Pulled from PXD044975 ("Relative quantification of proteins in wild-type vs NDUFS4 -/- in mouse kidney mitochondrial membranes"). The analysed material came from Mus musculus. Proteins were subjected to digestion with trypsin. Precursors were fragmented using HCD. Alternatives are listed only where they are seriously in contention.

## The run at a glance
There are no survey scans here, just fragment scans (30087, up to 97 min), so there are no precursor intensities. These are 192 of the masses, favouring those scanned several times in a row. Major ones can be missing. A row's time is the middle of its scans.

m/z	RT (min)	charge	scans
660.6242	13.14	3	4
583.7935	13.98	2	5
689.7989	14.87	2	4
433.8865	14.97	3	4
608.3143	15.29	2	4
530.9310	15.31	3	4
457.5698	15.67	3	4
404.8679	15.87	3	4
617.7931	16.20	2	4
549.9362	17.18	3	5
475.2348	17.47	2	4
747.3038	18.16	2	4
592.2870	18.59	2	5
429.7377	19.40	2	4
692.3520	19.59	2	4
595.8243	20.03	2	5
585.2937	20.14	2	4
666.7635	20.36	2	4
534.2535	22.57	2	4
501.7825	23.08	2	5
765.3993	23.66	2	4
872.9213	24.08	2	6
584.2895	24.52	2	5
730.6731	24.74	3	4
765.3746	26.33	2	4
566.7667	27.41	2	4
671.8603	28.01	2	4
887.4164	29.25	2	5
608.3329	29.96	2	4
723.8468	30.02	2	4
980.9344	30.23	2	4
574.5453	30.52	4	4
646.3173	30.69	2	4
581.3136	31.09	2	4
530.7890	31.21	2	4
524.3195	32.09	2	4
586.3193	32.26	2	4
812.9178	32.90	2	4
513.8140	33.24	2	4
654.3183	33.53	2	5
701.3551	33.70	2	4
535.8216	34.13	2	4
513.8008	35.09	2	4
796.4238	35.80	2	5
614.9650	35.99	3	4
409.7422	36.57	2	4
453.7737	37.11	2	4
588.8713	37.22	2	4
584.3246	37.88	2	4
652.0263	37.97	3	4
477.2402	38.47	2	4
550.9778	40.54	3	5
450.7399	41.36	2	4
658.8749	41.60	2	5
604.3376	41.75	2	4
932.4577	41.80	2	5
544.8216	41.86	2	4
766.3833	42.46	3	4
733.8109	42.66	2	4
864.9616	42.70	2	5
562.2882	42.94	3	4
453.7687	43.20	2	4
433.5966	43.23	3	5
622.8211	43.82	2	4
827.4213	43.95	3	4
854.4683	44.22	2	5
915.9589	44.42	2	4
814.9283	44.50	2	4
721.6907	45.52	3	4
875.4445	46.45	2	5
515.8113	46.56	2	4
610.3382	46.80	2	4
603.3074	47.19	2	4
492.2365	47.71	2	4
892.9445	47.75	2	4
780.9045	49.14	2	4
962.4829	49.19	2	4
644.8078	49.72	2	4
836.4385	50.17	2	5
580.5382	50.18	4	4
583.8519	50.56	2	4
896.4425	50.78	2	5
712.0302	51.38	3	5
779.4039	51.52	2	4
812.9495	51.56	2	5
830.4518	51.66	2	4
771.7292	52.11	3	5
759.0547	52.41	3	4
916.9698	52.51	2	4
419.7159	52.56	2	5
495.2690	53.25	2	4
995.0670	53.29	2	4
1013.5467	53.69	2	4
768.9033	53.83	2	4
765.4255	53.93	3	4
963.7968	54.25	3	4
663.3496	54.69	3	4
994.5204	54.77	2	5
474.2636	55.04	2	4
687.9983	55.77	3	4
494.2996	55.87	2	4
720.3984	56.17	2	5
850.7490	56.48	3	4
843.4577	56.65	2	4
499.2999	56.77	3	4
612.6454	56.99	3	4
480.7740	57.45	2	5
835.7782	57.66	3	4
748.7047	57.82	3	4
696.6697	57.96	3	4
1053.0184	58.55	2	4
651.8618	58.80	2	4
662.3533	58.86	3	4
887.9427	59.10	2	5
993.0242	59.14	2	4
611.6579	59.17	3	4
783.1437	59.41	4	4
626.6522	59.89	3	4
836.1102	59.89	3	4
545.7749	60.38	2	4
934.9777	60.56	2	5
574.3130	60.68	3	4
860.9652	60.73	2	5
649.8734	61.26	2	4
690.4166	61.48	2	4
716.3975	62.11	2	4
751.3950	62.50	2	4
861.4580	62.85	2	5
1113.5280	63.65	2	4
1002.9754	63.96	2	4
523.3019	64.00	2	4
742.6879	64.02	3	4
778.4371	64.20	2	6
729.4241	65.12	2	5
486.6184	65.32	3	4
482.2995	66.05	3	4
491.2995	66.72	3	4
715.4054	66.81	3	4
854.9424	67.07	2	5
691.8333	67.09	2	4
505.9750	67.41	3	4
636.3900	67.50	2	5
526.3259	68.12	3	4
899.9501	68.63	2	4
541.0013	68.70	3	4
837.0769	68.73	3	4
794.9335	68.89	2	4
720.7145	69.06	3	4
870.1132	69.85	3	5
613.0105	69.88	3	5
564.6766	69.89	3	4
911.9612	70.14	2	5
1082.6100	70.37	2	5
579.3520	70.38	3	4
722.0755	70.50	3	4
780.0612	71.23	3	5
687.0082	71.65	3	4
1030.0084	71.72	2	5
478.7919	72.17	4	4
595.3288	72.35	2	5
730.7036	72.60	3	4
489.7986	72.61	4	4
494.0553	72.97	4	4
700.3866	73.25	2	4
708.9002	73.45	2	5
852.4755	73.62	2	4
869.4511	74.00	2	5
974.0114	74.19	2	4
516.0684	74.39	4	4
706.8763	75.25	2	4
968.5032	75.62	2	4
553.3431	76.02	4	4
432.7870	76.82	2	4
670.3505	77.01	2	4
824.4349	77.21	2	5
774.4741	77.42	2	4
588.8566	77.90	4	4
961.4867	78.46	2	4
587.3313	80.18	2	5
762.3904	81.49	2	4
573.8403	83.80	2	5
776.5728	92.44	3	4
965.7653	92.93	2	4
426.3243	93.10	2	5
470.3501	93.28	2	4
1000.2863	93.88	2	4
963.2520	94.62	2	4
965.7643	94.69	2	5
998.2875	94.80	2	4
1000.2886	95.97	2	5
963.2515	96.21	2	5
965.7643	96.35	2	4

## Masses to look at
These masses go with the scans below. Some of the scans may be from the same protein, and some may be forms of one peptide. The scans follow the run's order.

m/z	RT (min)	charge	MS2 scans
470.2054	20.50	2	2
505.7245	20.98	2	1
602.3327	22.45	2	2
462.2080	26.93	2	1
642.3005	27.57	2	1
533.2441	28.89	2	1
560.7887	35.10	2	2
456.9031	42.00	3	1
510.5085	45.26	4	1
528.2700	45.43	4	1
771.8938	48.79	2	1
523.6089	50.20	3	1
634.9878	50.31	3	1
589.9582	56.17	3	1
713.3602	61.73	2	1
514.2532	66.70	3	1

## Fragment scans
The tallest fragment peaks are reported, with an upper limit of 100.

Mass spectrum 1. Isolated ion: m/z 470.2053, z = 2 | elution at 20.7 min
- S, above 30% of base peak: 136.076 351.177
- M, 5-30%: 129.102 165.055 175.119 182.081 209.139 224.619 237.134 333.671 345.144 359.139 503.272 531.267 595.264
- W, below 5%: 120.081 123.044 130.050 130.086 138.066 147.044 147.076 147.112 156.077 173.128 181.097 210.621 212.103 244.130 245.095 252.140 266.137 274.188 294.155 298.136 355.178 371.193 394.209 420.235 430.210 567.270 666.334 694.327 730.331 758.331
Candidate peptides:
1. HVGGPM[Oxidation]YY 0.99
Source protein: Peroxisomal bifunctional enzyme (Ehhadh, Q9DBM2)
Ions assigned:
136.08 imm(Y)
182.08 y1
209.14 a2
212.10 internal GGP
224.62 b5++
237.13 b2
245.10 internal PM[Oxidation]
294.16 b3
298.14 b6++
345.14 y2
351.18 b4
359.14 internal GGPM[Oxidation]
531.27 b6-CH4SO
567.27 a6
595.26 b6
694.33 b7-CH4SO
730.33 a7
758.33 b7

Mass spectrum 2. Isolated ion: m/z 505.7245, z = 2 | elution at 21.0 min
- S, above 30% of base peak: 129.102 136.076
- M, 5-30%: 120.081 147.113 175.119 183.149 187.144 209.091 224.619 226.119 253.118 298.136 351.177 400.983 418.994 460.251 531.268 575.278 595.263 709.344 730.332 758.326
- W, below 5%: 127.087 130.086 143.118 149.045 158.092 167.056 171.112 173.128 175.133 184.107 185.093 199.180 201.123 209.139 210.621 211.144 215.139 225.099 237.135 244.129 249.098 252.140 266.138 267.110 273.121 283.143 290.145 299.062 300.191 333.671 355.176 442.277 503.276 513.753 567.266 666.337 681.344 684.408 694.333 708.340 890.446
Compared with scan 1, the neutral mass is about 71.04 Da heavier. Shared peaks include scan 1's b2, b4, b5++, b6, b6++ and b7. Moved by the same mass: that scan's y1 to 253.12 (y2 here).
Candidate peptides:
1. HVGGPM[Oxidation]YYA 0.95
Source protein: Peroxisomal bifunctional enzyme (Ehhadh, Q9DBM2)
Ions assigned:
136.08 imm(Y)
209.14 a2
224.62 b5++
237.14 b2
253.12 y2
298.14 b6++
351.18 b4
531.27 b6-CH4SO
595.26 b6
694.33 b7-CH4SO
730.33 a7
758.33 b7

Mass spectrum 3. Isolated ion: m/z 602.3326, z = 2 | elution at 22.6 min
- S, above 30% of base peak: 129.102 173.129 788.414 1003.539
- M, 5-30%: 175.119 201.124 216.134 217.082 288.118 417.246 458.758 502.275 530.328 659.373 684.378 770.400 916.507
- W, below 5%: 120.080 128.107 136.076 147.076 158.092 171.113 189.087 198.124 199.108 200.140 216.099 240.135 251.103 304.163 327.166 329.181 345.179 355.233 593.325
Candidate peptides:
1. SISKEEILER 0.99
Source protein: Peroxisomal bifunctional enzyme (Ehhadh, Q9DBM2)
Ions assigned:
158.09 y1-NH3
173.13 a2
175.12 y1
198.12 internal SK-H2O
201.12 b2
216.13 internal SK
304.16 y2
327.17 internal SKE-H2O
345.18 internal SKE
417.25 y3
458.76 y7++
502.28 y8++
530.33 y4
593.33 parent-H2O++
659.37 y5
770.40 b7-NH3
788.41 y6
916.51 y7
1003.54 y8

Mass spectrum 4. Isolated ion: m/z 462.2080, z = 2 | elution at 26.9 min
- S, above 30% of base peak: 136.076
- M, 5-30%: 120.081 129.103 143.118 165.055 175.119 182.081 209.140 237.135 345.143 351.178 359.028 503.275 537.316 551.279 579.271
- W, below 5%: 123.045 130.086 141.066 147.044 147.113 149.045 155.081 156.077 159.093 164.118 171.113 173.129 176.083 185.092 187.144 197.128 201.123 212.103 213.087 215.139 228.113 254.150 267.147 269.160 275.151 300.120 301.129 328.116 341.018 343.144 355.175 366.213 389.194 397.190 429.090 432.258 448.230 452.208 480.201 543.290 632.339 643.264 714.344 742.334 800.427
Against scan 1, the neutral mass is about 15.99 Da lighter. The peaks in common include scan 1's b2, b4, y1 and y2. Moved by the same mass: scan 1's b6 to 579.27, b7 to 742.33.
Candidate peptides:
1. HVGGPMYY 0.95
Source protein: Peroxisomal bifunctional enzyme (Ehhadh, Q9DBM2)
Ions assigned:
136.08 imm(Y)
155.08 internal GP
182.08 y1
209.14 a2
212.10 internal GGP
237.14 b2
343.14 internal GGPM
345.14 y2
351.18 b4
448.23 b5
551.28 a6
579.27 b6
714.34 a7
742.33 b7

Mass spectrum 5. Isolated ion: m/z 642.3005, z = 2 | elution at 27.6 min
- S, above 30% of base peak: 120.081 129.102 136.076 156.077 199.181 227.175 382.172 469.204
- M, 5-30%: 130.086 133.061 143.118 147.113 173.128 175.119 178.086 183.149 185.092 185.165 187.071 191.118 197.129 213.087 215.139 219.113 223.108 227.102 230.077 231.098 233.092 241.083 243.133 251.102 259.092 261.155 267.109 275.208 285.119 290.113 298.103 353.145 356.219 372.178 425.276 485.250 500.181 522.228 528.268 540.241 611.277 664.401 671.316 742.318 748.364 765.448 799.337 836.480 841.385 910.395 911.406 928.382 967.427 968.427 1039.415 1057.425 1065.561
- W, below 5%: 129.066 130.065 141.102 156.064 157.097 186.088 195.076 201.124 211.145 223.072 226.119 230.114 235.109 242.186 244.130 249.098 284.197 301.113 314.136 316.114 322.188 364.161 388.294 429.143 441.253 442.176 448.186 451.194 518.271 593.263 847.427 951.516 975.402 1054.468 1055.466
Candidate peptides:
1. ILEEGMAASPEH 0.99
Source protein: Peroxisomal bifunctional enzyme (Ehhadh, Q9DBM2)
Ions assigned:
156.08 y1
199.18 a2
227.18 b2
230.11 internal AAS
267.11 y2-H2O
285.12 y2
298.10 internal EEG-H2O
314.14 internal SPE
316.11 internal EEG
356.22 b3
364.16 y3-H2O
372.18 internal LEE
382.17 y3
451.19 y4-H2O
469.20 y4
522.23 y5-H2O
540.24 y5
593.26 y6-H2O
611.28 y6
742.32 y7
799.34 y8
928.38 y9
1039.42 y10-H2O
1057.43 y10

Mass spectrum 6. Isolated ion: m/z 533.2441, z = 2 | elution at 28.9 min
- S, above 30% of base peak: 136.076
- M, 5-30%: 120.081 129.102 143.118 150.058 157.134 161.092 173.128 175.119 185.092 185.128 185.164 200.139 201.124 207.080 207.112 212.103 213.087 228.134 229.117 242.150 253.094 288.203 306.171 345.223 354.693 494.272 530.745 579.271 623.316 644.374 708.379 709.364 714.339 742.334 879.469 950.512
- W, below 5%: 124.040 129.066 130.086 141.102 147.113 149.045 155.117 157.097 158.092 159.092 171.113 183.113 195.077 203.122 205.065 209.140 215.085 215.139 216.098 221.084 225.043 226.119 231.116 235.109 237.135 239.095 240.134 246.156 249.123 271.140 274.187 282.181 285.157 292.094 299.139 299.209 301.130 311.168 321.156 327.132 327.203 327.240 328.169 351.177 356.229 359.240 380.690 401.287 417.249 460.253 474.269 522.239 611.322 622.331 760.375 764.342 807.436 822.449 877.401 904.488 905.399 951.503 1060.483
Compared with scan 4, the neutral mass is about 142.07 Da heavier. The peaks in common include scan 4's b2, b4, b6 and b7.
Candidate peptides:
1. HVGGPMYYAA 0.60
Source protein: Peroxisomal bifunctional enzyme (Ehhadh, Q9DBM2), if the peptide is right
Ions assigned:
136.08 imm(Y)
161.09 y2
209.14 a2
212.10 internal GGP
237.14 b2
351.18 b4
579.27 b6
714.34 a7
742.33 b7
877.40 a8
905.40 b8

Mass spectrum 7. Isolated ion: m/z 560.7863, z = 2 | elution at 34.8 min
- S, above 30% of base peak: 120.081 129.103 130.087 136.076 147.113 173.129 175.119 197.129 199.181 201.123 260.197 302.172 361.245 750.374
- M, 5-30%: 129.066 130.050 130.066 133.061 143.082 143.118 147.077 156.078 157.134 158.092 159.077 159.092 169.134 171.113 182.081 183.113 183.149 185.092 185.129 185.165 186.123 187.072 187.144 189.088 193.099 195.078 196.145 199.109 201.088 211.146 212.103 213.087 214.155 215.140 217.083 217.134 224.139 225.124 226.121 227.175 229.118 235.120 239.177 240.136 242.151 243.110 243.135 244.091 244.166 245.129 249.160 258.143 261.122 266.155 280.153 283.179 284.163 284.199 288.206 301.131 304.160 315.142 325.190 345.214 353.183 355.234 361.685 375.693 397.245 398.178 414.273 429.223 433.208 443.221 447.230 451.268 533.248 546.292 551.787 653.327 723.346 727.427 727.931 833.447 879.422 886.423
Candidate peptides:
1. QLEPSDYLR 0.85
Source protein: Peroxisomal bifunctional enzyme (Ehhadh, Q9DBM2)
Ions assigned:
136.08 imm(Y)
158.09 y1-NH3
175.12 y1
214.16 a2
224.14 b2-H2O
225.12 b2-NH3
242.15 b2
288.21 y2
353.18 b3-H2O
375.69 y6++
451.27 y3
551.79 parent-H2O++
653.33 y5
750.37 y6
879.42 y7

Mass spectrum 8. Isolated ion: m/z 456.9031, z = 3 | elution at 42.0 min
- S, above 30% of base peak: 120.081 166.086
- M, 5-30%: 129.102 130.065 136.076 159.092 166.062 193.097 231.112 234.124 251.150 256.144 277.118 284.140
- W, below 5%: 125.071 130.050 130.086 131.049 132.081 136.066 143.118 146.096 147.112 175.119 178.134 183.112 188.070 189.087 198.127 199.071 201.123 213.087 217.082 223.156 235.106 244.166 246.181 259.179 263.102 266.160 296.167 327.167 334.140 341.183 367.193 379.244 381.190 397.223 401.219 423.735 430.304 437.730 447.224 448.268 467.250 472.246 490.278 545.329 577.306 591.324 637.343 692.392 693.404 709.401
Candidate peptides:
1. IHKPDPWLSEF 0.98
Source protein: Peroxisomal bifunctional enzyme (Ehhadh, Q9DBM2)
Ions assigned:
120.08 imm(F)
159.09 imm(W)
166.09 y1
183.11 internal LS-H2O
189.09 internal SE-CO
199.07 internal SE-H2O
201.12 internal LS
213.09 internal PD
217.08 internal SE
223.16 a2
251.15 b2
256.14 internal PW-CO
266.16 internal HK
277.12 y2-H2O
284.14 internal PW
296.17 b5++
341.18 internal KPD
379.24 b3
397.22 internal PWL
437.73 b7++
591.32 b5

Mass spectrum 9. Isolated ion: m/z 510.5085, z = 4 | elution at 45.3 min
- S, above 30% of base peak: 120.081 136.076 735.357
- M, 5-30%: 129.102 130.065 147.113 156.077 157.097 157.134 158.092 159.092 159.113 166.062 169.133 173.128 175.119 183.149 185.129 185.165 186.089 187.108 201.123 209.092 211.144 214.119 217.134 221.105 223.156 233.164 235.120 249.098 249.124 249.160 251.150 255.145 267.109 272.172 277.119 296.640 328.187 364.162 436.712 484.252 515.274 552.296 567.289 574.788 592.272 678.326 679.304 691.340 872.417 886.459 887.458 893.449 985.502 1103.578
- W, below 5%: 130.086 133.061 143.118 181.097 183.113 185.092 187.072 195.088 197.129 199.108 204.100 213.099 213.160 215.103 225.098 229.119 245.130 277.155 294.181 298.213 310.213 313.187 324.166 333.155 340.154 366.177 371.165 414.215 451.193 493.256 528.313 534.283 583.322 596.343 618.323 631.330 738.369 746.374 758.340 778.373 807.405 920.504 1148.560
Candidate peptides:
1. SPEHIDVIYLHGYGWPR 0.99
Source protein: Peroxisomal bifunctional enzyme (Ehhadh, Q9DBM2)
Ions assigned:
136.08 imm(Y)
157.10 a2
158.09 y1-NH3
159.09 imm(W)
175.12 y1
185.09 b2
255.15 y2-NH3
272.17 y2
328.19 internal IDV
340.15 b6++
364.16 internal PEH
366.18 internal HID
414.22 internal YLH
436.71 y7++
451.19 b4
493.26 y8++
515.27 y4
574.79 y9++
592.27 internal PEHID
631.33 y10++
679.30 b6
691.34 internal PEHIDV
735.36 y6
738.37 y12++
778.37 b7
872.42 y7
985.50 y8
1148.56 y9

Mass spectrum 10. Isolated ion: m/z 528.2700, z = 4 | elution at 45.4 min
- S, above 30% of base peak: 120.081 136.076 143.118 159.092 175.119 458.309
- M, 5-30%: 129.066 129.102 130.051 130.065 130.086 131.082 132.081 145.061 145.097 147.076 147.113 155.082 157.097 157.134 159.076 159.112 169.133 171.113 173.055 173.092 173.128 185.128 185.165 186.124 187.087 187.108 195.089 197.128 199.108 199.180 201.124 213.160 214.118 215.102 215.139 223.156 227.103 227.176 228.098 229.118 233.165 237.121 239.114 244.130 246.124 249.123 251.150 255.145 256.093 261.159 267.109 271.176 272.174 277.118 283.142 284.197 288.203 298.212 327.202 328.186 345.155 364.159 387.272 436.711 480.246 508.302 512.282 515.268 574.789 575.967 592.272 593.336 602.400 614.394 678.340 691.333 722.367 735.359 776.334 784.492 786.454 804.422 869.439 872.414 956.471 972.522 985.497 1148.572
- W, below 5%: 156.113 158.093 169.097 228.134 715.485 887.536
Compared with scan 9, this peptide measures about 71.05 Da heavier. The peaks in common include scan 9's y2, y4, y6, y7, y7++, y8, y9 and y9++.
Candidate peptides:
1. ASPEHIDVIYLHGYGWPR 0.99
Source protein: Peroxisomal bifunctional enzyme (Ehhadh, Q9DBM2)
Ions assigned:
131.08 a2
136.08 imm(Y)
158.09 y1-NH3
159.08 b2
159.09 imm(W)
175.12 y1
228.13 a3
255.15 y2-NH3
272.17 y2
328.19 internal IDV
364.16 internal PEH
436.71 y7++
515.27 y4
574.79 y9++
575.97 y14+++
592.27 internal PEHID
678.34 y5
735.36 y6
872.41 y7
985.50 y8
1148.57 y9

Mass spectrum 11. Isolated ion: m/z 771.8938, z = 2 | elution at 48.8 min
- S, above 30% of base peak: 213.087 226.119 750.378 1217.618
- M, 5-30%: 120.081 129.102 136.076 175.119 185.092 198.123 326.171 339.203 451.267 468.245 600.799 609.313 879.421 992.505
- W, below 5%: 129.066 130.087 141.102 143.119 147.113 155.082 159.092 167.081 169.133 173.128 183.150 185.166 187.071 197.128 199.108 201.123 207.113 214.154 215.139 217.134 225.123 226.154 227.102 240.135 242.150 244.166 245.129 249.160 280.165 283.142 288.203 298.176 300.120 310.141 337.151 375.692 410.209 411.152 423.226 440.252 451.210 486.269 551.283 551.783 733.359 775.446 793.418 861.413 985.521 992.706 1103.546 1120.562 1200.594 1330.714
Relative to scan 7, this peptide measures about 422.22 Da heavier. The peaks in common include that scan's y1, y2, y3, y6, y6++ and y7.
Candidate peptides:
1. PDIPQLEPSDYLR 0.99
Source protein: Peroxisomal bifunctional enzyme (Ehhadh, Q9DBM2)
Ions assigned:
136.08 imm(Y)
175.12 y1
185.09 a2
198.12 internal PQ-CO
199.11 internal EP-CO
213.09 b2
214.15 internal QL-CO
226.12 internal PQ
227.10 internal EP
242.15 internal QL
288.20 y2
298.18 a3
300.12 internal PSD
326.17 b3
339.20 internal IPQ
375.69 y6++
423.23 b4
451.27 y3
468.25 internal PQLE
551.28 b5
551.78 y9-H2O++
600.80 y10-NH3++
609.31 y10++
733.36 y6-NH3
750.38 y6
861.41 y7-H2O
879.42 y7
992.51 y8
1103.55 y9-NH3
1120.56 y9
1200.59 y10-NH3
1217.62 y10

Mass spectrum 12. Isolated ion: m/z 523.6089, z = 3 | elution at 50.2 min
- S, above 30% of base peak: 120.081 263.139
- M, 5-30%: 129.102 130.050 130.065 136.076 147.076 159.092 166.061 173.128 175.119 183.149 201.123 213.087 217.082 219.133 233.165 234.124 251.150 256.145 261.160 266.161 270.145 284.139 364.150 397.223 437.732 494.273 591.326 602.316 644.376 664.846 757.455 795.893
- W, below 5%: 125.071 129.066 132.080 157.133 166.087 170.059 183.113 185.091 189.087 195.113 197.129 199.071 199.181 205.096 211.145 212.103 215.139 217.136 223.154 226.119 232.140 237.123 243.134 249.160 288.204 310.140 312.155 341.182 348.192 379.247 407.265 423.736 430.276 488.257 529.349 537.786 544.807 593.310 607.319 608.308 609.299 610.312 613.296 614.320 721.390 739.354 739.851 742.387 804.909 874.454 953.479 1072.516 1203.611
Compared with scan 8, this peptide measures about 200.12 Da heavier. The peaks in common include scan 8's b2, b3, b5 and b7++.
Candidate peptides:
1. IHKPDPWLSEFLS 0.99
Source protein: Peroxisomal bifunctional enzyme (Ehhadh, Q9DBM2)
Ions assigned:
120.08 imm(F)
159.09 imm(W)
201.12 y2-H2O
219.13 y2
223.15 a2
251.15 b2
310.14 internal PDP
341.18 internal KPD
348.19 y3-H2O
364.15 internal SEF
379.25 b3
397.22 internal PWL
437.73 b7++
494.27 b8++
537.79 b9++
591.33 b5
593.31 b10-H2O++
602.32 b10++
609.30 internal PDPWL
613.30 internal PWLSE
874.45 b7
1203.61 b10

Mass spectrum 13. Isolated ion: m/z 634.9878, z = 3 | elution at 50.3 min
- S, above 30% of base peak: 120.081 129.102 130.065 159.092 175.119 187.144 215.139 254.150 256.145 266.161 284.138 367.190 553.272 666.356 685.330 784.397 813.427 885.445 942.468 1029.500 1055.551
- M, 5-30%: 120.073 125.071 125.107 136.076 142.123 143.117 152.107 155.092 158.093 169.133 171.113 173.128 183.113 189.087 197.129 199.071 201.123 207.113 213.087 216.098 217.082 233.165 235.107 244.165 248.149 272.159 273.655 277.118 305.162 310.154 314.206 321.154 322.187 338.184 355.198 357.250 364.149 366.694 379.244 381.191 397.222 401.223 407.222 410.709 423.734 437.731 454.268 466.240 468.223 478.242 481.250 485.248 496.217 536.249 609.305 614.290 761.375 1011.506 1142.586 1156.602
Candidate peptides:
1. HKPDPWLSEFLSQYR 0.99
Source protein: Peroxisomal bifunctional enzyme (Ehhadh, Q9DBM2)
Ions assigned:
120.08 imm(F)
125.07 b2-NH3++
136.08 imm(Y)
158.09 y1-NH3
159.09 imm(W)
175.12 y1
248.15 b2-H2O
266.16 b2
321.15 y2-NH3
338.18 y2
364.15 internal SEF
381.19 b6++
397.22 internal PWL
407.22 y6++
437.73 b7++
466.24 y3
478.24 b4
481.25 b8++
496.22 internal PDPW
536.25 y4-NH3
553.27 y4
609.31 internal PDPWL
666.36 y5
761.38 b6
813.43 y6
942.47 y7
1029.50 y8
1142.59 y9

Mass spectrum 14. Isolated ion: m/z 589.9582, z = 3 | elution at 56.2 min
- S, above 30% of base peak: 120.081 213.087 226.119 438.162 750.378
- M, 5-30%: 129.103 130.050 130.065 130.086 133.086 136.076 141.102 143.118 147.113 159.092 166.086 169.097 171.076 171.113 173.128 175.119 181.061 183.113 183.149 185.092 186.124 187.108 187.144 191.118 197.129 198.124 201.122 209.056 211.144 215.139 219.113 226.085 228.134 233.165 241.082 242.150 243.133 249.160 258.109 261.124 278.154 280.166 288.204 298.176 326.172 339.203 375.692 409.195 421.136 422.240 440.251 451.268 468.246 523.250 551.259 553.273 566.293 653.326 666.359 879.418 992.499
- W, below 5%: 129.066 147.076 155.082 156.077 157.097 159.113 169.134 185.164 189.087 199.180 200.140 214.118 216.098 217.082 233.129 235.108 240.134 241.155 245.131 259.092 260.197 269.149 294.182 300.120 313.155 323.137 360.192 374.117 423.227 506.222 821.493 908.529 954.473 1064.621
Relative to scan 11, this peptide measures about 225.08 Da heavier. Shared peaks include that scan's y1, y2, y3, y6, y6++, y7 and y8. Shifted by that mass: that scan's b2 to 438.16 (b4 here).
Candidate peptides:
1. [Gln->pyro-Glu]-QNPDIPQLEPSDYLR 0.99
Source protein: Peroxisomal bifunctional enzyme (Ehhadh, Q9DBM2)
Ions assigned:
136.08 imm(Y)
175.12 y1
209.06 b2-NH3
226.09 b2
288.20 y2
300.12 internal PSD
323.14 b3
326.17 internal PDI
339.20 internal IPQ
375.69 y6++
421.14 b4-NH3
423.23 internal PDIP
438.16 b4
451.27 y3
468.25 internal PQLE
566.29 y4
653.33 y5
750.38 y6
879.42 y7
992.50 y8

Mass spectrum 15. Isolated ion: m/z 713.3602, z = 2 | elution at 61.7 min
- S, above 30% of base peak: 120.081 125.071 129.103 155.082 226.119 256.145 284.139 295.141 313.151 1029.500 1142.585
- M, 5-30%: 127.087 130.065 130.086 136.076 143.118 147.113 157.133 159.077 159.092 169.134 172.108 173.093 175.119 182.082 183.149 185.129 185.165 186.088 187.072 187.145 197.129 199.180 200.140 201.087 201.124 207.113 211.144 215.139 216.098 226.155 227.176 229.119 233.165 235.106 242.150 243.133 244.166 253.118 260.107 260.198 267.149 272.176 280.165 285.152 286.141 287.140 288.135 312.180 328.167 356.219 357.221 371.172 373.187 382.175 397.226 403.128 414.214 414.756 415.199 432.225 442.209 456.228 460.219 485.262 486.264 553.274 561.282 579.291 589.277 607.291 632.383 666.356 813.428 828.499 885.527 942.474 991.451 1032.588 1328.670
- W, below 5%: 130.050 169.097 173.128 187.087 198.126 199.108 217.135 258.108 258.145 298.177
Compared with scan 13, the neutral mass is about 477.24 Da lighter. The peaks in common include that scan's y1, y4, y5, y6, y7, y8 and y9. Shifted by that mass: scan 13's b6 to 284.14 (b2 here).
Candidate peptides:
1. PWLSEFLSQYR 0.99
Source protein: Peroxisomal bifunctional enzyme (Ehhadh, Q9DBM2)
Ions assigned:
120.08 imm(F)
136.08 imm(Y)
159.09 imm(W)
175.12 y1
256.15 a2
284.14 b2
397.23 b3
553.27 y4
666.36 y5
813.43 y6
942.47 y7
1029.50 y8
1142.59 y9
1328.67 y10

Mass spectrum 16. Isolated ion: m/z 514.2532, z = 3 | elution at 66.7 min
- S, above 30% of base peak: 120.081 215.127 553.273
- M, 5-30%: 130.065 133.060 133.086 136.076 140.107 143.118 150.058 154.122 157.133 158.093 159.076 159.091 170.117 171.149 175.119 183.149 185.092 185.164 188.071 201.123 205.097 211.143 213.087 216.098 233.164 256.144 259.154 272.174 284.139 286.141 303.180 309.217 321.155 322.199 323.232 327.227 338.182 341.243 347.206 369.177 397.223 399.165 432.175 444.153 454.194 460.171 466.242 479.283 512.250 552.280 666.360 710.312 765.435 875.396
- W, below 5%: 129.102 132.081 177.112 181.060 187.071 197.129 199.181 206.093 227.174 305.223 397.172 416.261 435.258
Relative to scan 15, this peptide measures about 115.03 Da heavier. Recurring here: that scan's y1, y4 and y5. Moved by the same mass: scan 15's b2 to 399.17 (b3 here), b3 to 512.25 (b4 here).
Candidate peptides:
1. DPWLSEFLSQYR 0.99
Source protein: Peroxisomal bifunctional enzyme (Ehhadh, Q9DBM2)
Ions assigned:
120.08 imm(F)
136.08 imm(Y)
158.09 y1-NH3
159.09 imm(W)
175.12 y1
185.09 a2
201.12 internal LS
213.09 b2
216.10 internal SQ
256.14 internal PW-CO
284.14 internal PW
321.16 y2-NH3
338.18 y2
397.22 internal PWL
399.17 b3
466.24 y3
512.25 b4
553.27 y4
666.36 y5
710.31 b6-H2O
875.40 b7

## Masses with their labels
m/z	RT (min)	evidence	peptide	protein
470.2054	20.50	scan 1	HVGGPM[Oxidation]YY	Ehhadh
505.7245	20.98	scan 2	HVGGPM[Oxidation]YYA	Ehhadh
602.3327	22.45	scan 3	SISKEEILER	Ehhadh
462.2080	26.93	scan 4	HVGGPMYY	Ehhadh
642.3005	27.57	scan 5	ILEEGMAASPEH	Ehhadh
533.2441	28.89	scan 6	HVGGPMYYAA (uncertain)	Ehhadh, if the peptide is right
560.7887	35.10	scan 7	QLEPSDYLR	Ehhadh
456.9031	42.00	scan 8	IHKPDPWLSEF	Ehhadh
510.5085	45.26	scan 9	SPEHIDVIYLHGYGWPR	Ehhadh
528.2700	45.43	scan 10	ASPEHIDVIYLHGYGWPR	Ehhadh
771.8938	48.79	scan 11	PDIPQLEPSDYLR	Ehhadh
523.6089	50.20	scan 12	IHKPDPWLSEFLS	Ehhadh
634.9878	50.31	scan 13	HKPDPWLSEFLSQYR	Ehhadh
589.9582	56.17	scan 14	[Gln->pyro-Glu]-QNPDIPQLEPSDYLR	Ehhadh
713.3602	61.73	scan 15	PWLSEFLSQYR	Ehhadh
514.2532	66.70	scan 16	DPWLSEFLSQYR	Ehhadh

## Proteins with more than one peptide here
- Scans 1, 2, 3, 4, 5, 7, 8, 9, 10, 11, 12, 13, 14, 15 and 16: 14 peptides of Peroxisomal bifunctional enzyme (Ehhadh, Q9DBM2). These scans cover residues 584-599, 608-617, 629-662 and 680-694 of its 718 residues. Scan 6 may belong here too.